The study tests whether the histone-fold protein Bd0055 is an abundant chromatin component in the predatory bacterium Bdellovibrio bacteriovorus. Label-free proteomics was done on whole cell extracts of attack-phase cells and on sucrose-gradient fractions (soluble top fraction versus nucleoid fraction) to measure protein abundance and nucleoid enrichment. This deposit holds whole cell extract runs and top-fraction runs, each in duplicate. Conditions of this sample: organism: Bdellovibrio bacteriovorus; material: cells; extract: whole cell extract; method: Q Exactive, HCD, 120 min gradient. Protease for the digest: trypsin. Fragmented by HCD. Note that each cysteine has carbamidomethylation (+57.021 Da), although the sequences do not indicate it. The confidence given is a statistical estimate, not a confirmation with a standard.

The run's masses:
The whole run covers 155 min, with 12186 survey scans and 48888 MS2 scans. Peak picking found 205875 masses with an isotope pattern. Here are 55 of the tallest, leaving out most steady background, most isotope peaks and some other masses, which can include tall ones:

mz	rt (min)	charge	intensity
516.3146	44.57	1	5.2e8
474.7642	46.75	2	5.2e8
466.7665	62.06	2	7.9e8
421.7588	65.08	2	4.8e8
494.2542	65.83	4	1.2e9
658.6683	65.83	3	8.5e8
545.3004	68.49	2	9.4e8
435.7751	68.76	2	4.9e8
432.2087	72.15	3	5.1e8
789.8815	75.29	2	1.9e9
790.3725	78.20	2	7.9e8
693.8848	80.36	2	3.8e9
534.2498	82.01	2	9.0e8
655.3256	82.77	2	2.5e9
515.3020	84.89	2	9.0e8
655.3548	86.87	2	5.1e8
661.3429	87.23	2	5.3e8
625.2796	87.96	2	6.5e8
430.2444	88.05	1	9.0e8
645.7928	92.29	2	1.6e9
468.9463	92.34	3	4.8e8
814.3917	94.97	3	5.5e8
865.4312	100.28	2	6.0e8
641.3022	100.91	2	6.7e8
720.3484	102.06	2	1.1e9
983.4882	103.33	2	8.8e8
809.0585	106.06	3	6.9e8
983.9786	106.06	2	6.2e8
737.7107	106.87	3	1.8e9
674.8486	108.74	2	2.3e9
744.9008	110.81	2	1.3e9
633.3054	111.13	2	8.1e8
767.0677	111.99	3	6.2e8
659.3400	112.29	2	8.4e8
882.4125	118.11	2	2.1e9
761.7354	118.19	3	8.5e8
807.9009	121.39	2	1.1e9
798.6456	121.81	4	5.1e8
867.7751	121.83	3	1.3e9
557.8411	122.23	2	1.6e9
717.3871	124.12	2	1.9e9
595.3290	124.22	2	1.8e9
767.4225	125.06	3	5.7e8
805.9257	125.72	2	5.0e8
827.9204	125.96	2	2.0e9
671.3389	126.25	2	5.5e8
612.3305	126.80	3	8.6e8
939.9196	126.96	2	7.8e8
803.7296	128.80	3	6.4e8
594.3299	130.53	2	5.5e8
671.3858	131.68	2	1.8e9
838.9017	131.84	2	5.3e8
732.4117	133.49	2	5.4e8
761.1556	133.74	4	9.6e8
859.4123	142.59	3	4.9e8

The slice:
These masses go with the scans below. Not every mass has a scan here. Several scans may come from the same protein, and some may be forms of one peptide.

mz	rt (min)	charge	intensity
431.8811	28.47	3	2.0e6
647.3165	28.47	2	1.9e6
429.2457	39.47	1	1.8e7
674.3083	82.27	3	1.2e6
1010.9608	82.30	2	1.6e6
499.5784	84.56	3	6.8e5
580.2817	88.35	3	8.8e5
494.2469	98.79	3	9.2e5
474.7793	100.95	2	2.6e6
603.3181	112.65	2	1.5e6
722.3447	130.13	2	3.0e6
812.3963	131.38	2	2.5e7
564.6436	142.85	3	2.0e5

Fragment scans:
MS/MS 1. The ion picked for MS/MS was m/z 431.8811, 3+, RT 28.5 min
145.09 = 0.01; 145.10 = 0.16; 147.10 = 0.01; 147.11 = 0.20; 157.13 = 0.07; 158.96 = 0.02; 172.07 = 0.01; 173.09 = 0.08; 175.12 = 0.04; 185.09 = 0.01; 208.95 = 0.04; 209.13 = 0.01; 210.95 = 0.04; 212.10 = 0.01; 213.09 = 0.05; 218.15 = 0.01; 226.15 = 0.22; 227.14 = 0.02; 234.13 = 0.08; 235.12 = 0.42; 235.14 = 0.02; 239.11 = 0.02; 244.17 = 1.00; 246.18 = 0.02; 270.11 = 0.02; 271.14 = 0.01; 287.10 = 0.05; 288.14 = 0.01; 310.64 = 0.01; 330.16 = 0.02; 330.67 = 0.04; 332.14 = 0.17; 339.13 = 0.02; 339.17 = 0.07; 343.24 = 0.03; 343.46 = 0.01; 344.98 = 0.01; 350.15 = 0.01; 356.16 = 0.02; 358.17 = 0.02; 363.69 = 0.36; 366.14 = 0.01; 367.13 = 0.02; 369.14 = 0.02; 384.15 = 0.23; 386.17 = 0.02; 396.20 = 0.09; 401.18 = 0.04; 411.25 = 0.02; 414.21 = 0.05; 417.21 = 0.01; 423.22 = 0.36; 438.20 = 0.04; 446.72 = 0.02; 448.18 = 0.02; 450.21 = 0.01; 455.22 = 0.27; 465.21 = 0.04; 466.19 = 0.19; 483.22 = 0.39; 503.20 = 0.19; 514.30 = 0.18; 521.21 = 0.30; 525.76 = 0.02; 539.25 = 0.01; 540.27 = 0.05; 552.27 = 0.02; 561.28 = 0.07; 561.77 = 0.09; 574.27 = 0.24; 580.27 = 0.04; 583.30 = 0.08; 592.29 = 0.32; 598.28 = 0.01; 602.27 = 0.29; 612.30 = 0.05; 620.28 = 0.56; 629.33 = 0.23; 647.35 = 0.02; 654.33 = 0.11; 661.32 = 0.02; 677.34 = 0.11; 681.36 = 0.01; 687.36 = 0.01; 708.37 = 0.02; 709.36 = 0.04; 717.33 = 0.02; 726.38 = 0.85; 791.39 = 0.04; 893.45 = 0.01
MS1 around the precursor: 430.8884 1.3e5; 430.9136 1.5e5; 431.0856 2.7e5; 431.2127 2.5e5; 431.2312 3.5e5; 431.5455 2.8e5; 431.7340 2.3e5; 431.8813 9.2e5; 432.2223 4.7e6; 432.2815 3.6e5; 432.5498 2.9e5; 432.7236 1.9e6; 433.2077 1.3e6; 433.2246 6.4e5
Sequences that fit:
1) TAASATHAGDVHR	highly likely
Peak annotations:
a2	145.10
y6	654.33
y7++	396.20
y5	583.30
b2	173.09
y11++	561.28
y7	791.39
y1	175.12
y3	411.25
y10++	525.76
y11-H2O++	552.27
y8++	446.72

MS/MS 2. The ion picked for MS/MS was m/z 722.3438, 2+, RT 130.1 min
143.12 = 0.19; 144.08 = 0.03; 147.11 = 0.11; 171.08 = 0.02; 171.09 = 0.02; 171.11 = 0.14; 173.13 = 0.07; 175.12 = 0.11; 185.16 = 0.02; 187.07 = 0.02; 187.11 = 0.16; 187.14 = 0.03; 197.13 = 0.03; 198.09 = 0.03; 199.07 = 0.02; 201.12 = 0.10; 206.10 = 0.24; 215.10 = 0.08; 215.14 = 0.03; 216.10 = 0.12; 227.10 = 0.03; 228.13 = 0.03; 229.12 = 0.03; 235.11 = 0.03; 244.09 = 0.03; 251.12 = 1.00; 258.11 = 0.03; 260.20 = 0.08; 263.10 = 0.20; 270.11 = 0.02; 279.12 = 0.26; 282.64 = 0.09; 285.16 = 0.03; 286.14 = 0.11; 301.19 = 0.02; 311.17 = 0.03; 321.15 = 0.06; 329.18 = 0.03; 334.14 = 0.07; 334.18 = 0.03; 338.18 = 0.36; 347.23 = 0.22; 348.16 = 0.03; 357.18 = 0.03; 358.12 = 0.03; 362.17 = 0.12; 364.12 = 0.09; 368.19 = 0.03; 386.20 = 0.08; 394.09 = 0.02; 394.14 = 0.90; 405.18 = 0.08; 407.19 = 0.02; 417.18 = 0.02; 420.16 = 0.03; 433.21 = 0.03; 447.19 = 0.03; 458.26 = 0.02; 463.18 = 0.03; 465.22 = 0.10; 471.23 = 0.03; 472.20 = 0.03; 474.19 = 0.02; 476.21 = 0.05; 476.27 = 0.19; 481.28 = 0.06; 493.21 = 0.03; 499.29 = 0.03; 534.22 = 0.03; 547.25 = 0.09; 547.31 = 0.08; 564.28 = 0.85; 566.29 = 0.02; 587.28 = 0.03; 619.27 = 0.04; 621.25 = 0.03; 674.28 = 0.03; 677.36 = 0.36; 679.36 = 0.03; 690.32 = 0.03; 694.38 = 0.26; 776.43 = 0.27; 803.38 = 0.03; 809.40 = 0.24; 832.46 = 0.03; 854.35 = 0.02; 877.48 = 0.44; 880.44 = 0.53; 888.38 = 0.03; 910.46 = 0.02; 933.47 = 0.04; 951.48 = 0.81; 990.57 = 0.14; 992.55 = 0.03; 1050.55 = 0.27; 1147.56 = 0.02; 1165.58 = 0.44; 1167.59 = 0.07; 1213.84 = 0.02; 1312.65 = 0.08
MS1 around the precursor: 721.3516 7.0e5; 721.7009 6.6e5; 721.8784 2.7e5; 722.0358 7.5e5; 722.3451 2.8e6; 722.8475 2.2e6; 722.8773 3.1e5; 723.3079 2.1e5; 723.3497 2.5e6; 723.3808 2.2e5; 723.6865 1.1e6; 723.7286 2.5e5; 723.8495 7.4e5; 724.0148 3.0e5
Sequences that fit:
1) MFDVAADFAESLK	almost certain
Peak annotations:
a2	251.12
b3	394.14
y9	951.48
y8	880.44
y11	1165.58
y10	1050.55
y6	694.38
b2	279.12
y7	809.40
y3	347.23
internal-FD	263.10
internal-VA-CO	143.12
y4	476.27
internal-DV-CO	187.11
internal-VA	171.11
internal-FDV	362.17
internal-DVA	286.14
y1	147.11
internal-SL	201.12
a4	465.22
y5	547.31
y12	1312.65
internal-DV	215.10
y2	260.20
internal-AADF	405.18
internal-ADF	334.14
internal-SL-CO	173.13
y9-H2O	933.47
internal-FDVA	433.21
internal-DFAE	463.18
internal-FAE	348.16
internal-AAD	258.11
internal-DVAA	357.18
internal-FD-CO	235.11
b4	493.21
y4-H2O	458.26
internal-AD	187.07
y11-H2O	1147.56

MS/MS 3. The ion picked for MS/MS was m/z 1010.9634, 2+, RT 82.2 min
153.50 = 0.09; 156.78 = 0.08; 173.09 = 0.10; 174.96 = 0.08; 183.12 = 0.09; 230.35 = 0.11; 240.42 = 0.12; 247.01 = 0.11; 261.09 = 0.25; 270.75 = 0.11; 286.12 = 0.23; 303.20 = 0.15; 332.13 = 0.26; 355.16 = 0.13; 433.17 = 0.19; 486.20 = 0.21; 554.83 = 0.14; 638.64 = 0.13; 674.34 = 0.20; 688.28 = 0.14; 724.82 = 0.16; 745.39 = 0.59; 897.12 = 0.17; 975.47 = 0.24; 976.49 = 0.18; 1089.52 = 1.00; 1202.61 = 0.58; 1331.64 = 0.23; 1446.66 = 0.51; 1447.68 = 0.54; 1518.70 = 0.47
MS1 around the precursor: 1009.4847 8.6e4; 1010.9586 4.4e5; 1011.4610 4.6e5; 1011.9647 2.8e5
Sequences that fit:
1) ATMEAADEINTEAQNEGVK	almost certain
Peak annotations:
y10	1089.52
y7	745.39
y11	1202.61
y13	1446.66
internal-MEA	332.13
internal-ME	261.09
y9	975.47
y12	1331.64
b3-H2O	286.12
b5-H2O	486.20
y6	674.34
b4	433.17
y3	303.20
b2	173.09

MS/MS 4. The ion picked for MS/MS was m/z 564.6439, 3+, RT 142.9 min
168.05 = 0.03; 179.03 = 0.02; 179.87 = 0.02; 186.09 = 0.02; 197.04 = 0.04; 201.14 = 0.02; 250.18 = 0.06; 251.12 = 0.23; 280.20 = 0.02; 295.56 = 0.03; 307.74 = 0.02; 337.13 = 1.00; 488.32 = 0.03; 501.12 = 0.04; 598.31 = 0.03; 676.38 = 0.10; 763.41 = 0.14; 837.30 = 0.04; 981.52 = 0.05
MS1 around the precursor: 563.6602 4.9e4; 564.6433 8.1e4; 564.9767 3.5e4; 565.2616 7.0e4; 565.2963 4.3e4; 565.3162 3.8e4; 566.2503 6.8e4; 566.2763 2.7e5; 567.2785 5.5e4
Sequences that fit:
1) ANELVALFASGMSLIR	more likely than not
2) ANELVALFASGMSLLR	less likely
These differ only by I and L, which have the same mass.
Peak annotations under the best match:
y7	763.41
y6	676.38
y9	981.52
y4	488.32
b2	186.09

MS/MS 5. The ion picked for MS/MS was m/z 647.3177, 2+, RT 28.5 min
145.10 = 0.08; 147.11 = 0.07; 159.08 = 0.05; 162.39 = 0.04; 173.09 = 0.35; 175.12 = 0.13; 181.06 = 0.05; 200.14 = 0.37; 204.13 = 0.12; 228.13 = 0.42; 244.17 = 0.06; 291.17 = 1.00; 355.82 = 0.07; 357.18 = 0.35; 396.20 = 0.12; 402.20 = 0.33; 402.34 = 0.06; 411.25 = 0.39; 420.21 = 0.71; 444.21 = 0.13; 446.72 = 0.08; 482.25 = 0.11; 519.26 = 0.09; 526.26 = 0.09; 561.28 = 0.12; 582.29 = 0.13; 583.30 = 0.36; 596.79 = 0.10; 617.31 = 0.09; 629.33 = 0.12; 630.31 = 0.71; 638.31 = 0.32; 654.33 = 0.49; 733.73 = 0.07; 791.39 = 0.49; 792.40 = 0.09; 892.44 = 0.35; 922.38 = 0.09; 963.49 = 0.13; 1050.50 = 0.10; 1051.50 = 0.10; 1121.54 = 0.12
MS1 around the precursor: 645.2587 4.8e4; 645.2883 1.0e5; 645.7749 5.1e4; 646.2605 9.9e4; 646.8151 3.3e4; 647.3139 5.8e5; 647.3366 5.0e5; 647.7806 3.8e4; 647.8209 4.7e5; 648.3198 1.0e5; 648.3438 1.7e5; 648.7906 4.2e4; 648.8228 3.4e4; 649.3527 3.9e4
Same neutral mass as scan 1, in a different charge state and at about the same time. Shared peaks include scan 1's y1, y3, y5, y6, y7, y7++, y8++ and y11++.
Sequences that fit:
1) TAASATHAGDVHR	almost certain
Peak annotations:
y7	791.39
y6	654.33
y3	411.25
y5	583.30
y8	892.44
b2	173.09
b5	402.20
p-H2O++	638.31
y1	175.12
y9	963.49
y7++	396.20
y11	1121.54
y11++	561.28
y9++	482.25
y10 13C	1051.50
y12++	596.79
y10	1050.50
y8++	446.72
a2	145.10
internal-AS	159.08

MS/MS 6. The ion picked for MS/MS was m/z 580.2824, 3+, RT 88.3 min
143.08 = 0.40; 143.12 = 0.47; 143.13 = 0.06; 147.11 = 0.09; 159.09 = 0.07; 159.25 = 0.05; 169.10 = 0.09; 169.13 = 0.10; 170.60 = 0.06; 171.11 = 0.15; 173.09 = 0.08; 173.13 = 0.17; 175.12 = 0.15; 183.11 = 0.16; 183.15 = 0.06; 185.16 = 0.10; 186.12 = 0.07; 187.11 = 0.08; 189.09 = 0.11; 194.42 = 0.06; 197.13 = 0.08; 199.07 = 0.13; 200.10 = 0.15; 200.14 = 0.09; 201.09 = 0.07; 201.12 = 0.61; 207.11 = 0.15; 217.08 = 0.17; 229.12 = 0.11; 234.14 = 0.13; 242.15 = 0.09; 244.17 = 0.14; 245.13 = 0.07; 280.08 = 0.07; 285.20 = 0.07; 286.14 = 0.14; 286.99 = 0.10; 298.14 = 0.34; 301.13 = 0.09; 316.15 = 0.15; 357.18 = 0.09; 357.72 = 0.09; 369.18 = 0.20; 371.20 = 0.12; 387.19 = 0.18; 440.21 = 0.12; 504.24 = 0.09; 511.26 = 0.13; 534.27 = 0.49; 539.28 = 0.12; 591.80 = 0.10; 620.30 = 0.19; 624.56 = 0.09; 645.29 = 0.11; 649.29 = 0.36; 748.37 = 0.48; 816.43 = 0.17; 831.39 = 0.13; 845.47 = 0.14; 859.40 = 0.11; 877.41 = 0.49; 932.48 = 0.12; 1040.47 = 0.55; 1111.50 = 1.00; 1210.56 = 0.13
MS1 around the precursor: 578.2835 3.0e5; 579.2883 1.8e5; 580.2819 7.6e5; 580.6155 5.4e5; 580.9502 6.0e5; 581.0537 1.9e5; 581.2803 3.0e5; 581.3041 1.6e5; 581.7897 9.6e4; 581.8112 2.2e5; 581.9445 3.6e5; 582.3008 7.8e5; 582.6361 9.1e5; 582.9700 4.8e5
Sequences that fit:
1) AAGLDTVAYEVDYHSK	almost certain
Peak annotations:
y9	1111.50
internal-TV	201.12
y8	1040.47
y4	534.27
y7	877.41
y6	748.37
internal-GL-CO	143.12
b2	143.08
y5	649.29
internal-GLDT	387.19
internal-DT	217.08
internal-TV-CO	173.13
internal-TV-H2O	183.11
internal-GL	171.11
y5-H2O++	316.15
b3	200.10
internal-GLD	286.14
y10	1210.56
internal-DT-H2O	199.07
b6-H2O	511.26
y2	234.14
y3	371.20
internal-DT-CO	189.09
internal-LD	229.12
y7-H2O	859.40
y1	147.11
internal-YH	301.13
internal-AGLD	357.18
internal-AGL	242.15

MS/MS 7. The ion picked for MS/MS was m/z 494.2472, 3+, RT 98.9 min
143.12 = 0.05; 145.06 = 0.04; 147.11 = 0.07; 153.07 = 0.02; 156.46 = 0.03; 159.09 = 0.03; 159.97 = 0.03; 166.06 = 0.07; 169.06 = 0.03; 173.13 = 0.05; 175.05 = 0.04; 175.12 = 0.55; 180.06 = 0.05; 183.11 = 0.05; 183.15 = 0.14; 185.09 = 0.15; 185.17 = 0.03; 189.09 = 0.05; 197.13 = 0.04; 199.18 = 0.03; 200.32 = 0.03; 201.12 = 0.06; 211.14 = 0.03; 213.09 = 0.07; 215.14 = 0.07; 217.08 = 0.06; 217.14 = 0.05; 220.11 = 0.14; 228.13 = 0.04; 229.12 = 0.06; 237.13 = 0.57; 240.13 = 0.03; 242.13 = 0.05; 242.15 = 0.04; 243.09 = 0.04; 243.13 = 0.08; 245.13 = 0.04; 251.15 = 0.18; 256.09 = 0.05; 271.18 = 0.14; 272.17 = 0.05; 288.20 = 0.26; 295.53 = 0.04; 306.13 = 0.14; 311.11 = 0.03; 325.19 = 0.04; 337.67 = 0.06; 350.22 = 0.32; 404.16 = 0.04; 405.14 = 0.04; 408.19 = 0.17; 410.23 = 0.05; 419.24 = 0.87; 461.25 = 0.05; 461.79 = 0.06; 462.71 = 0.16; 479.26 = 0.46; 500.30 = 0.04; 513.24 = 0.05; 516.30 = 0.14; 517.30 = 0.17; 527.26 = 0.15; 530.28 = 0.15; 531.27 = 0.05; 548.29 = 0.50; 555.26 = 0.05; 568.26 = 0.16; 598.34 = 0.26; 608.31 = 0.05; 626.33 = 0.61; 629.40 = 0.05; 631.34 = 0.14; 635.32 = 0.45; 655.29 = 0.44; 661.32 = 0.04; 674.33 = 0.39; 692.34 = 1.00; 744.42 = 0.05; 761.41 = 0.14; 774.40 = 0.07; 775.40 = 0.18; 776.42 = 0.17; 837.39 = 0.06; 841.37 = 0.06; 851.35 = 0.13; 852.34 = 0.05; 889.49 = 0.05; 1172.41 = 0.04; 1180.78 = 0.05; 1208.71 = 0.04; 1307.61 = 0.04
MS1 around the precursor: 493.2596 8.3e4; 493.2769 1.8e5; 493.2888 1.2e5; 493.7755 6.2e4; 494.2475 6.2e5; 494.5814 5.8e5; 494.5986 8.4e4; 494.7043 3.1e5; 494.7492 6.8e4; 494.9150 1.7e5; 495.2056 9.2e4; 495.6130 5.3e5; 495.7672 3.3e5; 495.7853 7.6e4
Sequences that fit:
1) VHLEFYGSEMIR	almost certain
Peak annotations:
y6	692.34
y3	419.24
b5	626.33
b2	237.13
y1	175.12
y4	548.29
b4	479.26
y5	635.32
y6-H2O	674.33
b3	350.22
y2	288.20
a5	598.34
internal-HL	251.15
internal-HLEF	527.26
y4-H2O	530.28
y2-NH3	271.18
internal-LE	243.13
internal-LE-CO	215.14
y6-H2O++	337.67
internal-SE	217.08
y7-H2O	837.39
internal-MI-CO	217.14
internal-SE-CO	189.09
b4-H2O	461.25
internal-GS	145.06
internal-GSEM	405.14
internal-MI	245.13
b4++	240.13

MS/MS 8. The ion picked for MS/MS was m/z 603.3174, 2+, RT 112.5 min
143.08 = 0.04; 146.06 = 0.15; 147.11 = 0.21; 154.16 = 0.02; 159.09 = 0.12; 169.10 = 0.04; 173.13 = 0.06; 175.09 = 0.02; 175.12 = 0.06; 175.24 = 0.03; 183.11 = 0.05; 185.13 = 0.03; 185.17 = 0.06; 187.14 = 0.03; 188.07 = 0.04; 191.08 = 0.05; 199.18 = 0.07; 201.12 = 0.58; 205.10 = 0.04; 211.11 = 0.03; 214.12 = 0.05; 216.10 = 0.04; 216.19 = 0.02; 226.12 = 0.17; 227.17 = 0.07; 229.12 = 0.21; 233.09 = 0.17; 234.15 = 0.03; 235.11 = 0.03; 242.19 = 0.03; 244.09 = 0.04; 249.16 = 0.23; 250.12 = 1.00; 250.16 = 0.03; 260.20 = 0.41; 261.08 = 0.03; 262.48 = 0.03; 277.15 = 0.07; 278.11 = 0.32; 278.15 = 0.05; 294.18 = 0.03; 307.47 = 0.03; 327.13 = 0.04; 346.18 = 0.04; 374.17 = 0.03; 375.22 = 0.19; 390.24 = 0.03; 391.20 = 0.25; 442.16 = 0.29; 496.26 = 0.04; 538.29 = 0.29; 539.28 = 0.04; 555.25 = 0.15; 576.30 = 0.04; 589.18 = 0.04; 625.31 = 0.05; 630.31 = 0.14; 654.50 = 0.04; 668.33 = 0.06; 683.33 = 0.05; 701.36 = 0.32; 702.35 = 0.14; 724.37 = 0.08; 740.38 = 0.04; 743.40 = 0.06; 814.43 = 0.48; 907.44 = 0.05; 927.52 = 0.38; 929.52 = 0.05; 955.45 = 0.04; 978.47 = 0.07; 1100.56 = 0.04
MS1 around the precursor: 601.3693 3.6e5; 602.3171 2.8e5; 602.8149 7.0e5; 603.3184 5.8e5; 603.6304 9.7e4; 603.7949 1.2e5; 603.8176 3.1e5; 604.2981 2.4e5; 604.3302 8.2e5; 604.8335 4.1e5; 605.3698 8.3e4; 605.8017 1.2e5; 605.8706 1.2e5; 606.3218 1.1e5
Sequences that fit:
1) NYILYYDLK via the M+1 peak	almost certain
Peak annotations:
a2	250.12
internal-DL-CO	201.12
y6	814.43
y2	260.20
y7	927.52
b2	278.11
y5	701.36
y4	538.29
internal-YYD	442.16
b3	391.20
internal-YI-CO	249.16
internal-DL	229.12
y1	147.11
y3	375.22
internal-YI	277.15
internal-IL	227.17
internal-IL-CO	199.18
y5-H2O	683.33
internal-YY	327.13
y2-H2O	242.19
b2-NH3	261.08
b3-NH3	374.17

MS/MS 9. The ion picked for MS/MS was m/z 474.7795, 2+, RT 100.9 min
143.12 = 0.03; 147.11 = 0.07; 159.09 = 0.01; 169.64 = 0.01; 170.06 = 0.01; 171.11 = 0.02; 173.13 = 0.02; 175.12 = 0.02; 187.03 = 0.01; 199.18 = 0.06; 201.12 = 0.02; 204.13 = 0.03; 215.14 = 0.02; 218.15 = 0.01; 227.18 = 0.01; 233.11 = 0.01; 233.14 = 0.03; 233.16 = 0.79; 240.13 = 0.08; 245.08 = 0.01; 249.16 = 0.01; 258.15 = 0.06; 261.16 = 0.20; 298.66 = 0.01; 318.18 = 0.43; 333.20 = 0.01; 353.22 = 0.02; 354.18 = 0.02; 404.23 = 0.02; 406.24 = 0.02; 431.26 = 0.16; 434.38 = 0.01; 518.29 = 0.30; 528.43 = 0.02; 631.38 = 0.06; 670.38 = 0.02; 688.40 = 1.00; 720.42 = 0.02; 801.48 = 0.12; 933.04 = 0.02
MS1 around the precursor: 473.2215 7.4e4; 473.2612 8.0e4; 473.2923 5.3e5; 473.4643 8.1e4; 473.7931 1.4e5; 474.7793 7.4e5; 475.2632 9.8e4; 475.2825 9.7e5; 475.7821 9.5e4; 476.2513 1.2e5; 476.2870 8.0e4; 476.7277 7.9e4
Sequences that fit:
1) FIGLSLGGGK	almost certain
Peak annotations:
b7	688.40
a2	233.16
b3	318.18
b5	518.29
b2	261.16
b4	431.26
y9	801.48
internal-GLS-H2O	240.13
y1	147.11
internal-GLS	258.15
b6	631.38
y2	204.13
internal-IG-CO	143.12
b7-H2O	670.38
internal-IG	171.11
internal-LS	201.12

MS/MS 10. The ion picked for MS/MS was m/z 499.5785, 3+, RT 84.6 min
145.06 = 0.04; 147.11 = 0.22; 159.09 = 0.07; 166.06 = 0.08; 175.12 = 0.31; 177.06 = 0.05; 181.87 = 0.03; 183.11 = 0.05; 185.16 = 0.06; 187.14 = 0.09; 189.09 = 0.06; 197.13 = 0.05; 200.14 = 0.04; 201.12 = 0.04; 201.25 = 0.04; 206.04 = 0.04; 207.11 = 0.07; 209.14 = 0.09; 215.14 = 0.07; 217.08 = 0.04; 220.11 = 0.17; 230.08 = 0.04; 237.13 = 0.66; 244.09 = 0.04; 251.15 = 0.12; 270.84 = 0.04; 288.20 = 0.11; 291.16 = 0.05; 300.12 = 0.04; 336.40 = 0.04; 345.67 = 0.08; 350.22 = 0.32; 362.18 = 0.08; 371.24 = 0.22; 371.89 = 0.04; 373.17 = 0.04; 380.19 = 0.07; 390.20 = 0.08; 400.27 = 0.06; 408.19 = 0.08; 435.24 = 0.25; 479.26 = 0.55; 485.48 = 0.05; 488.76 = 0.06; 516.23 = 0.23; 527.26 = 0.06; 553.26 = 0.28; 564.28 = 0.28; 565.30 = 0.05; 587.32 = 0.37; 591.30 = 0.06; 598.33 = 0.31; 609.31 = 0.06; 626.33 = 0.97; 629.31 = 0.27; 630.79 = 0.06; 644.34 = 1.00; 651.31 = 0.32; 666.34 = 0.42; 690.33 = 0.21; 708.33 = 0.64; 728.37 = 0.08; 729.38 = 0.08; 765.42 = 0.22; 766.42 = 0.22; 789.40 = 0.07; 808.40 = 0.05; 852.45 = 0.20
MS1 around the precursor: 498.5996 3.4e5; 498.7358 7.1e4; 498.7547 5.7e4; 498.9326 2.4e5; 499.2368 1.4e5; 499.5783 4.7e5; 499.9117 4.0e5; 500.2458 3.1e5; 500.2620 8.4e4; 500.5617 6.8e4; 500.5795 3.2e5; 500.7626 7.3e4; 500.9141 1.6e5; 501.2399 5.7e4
Relative to scan 7, this peptide measures about 15.99 Da heavier. The peaks in common include that scan's b2, b3, b4, b5, y1 and y2. Moved by the same mass: scan 7's y3 to 435.24, y4 to 564.28, y5 to 651.31, y6 to 708.33.
Sequences that fit:
1) VHLEFYGSEM[Oxidation]IR	almost certain
Peak annotations:
y6-CH4SO	644.34
b5	626.33
b2	237.13
y6	708.33
b4	479.26
y5-CH4SO	587.32
y5	651.31
b3	350.22
a5	598.33
y1	175.12
y4	564.28
y3	435.24
y3-CH4SO	371.24
y6-H2O	690.33
internal-HL	251.15
y2	288.20
a2	209.14
internal-LEF	390.20
internal-HLE-H2O	362.18
y6-H2O++	345.67
b6	789.40
internal-HLE	380.19
internal-SE-CO	189.09
internal-HLEF	527.26
internal-GS	145.06
internal-SE	217.08
Looks chimeric with: FSVIDQYK [z=2] - y1 147.11, y4 553.26, y5 666.34, y6 765.42, y7 852.45

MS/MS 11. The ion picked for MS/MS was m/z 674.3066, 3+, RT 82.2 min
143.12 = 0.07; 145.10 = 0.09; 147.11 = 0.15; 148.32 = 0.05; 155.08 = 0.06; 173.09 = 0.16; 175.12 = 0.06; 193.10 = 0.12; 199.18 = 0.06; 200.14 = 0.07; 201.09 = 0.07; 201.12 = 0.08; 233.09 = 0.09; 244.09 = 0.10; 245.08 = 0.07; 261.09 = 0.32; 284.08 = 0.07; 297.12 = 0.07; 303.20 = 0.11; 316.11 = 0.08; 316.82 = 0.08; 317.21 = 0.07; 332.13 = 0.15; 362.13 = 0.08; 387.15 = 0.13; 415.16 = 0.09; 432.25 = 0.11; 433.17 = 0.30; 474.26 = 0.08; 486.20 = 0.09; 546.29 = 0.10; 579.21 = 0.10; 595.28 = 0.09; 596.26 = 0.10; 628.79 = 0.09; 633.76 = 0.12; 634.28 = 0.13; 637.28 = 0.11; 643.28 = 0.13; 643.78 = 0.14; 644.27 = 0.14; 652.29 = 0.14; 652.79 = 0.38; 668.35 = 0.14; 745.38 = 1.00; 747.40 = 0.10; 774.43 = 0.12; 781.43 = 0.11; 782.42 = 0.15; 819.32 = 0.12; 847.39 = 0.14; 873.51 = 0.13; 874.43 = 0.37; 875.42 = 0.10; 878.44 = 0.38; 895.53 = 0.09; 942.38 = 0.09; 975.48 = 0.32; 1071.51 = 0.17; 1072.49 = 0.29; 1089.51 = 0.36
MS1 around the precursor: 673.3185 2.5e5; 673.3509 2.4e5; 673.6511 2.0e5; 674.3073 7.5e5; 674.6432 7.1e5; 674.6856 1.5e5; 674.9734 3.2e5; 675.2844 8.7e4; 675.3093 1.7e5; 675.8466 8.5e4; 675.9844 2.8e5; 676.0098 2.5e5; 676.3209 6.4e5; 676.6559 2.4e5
Same neutral mass as scan 3, at another charge and at about the same time. Shared peaks include that scan's b2, b4, y3, y7, y9 and y10.
Sequences that fit:
1) ATMEAADEINTEAQNEGVK	almost certain
Peak annotations:
y7	745.38
y8	874.43
y10	1089.51
internal-ME	261.09
y9	975.48
b4	433.17
y10-NH3	1072.49
y10-H2O	1071.51
b2	173.09
y1	147.11
internal-MEA	332.13
internal-EAAD	387.15
b8	819.32
y3	303.20
y4	432.25
y5	546.29
internal-NE	244.09
b4-H2O	415.16
a2	145.10
b5-H2O	486.20
internal-TM	233.09
internal-ADE	316.11
internal-TME	362.13
internal-DE	245.08
internal-EA	201.09
b2-H2O	155.08

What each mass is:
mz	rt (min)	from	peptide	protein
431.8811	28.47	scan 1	TAASATHAGDVHR	DUF429 domain-containing protein (Q6MP38)
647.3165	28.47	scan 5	TAASATHAGDVHR	DUF429 domain-containing protein (Q6MP38)
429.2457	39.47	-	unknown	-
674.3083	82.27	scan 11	ATMEAADEINTEAQNEGVK	Uncharacterized protein (Q6MND1)
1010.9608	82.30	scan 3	ATMEAADEINTEAQNEGVK	Uncharacterized protein (Q6MND1)
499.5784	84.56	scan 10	VHLEFYGSEM[Oxidation]IR	Uncharacterized protein (Q6MND1)
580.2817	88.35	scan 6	AAGLDTVAYEVDYHSK	LPS export ABC transporter permease LptG (Q6MJL5)
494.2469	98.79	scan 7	VHLEFYGSEMIR	Uncharacterized protein (Q6MND1)
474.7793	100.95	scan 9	FIGLSLGGGK	DUF429 domain-containing protein (Q6MP38)
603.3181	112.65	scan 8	NYILYYDLK via the M+1 peak	LPS export ABC transporter permease LptG (Q6MJL5)
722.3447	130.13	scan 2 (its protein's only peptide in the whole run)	MFDVAADFAESLK	Transcriptional regulator, LysR family (Q6MHC9) (rests on one peptide)
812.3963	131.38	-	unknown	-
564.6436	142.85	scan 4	ANELVALFASGMSLIR (I or L uncertain)	LPS export ABC transporter permease LptG (Q6MJL5)

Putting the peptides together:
- Scans 1, 5 and 9: 2 peptides of DUF429 domain-containing protein (Bd1028, Q6MP38). These scans cover residues 31-53 of its 312 residues.
- Scans 3, 7, 10 and 11: 2 peptides of Uncharacterized protein (Bd1327, Q6MND1). These scans cover residues 62-80 and 115-126 of its 202 residues.
- Scans 4, 6 and 8: 3 peptides of LPS export ABC transporter permease LptG (Bd2760, Q6MJL5). These scans cover residues 81-96, 128-136 and 261-276 of its 359 residues.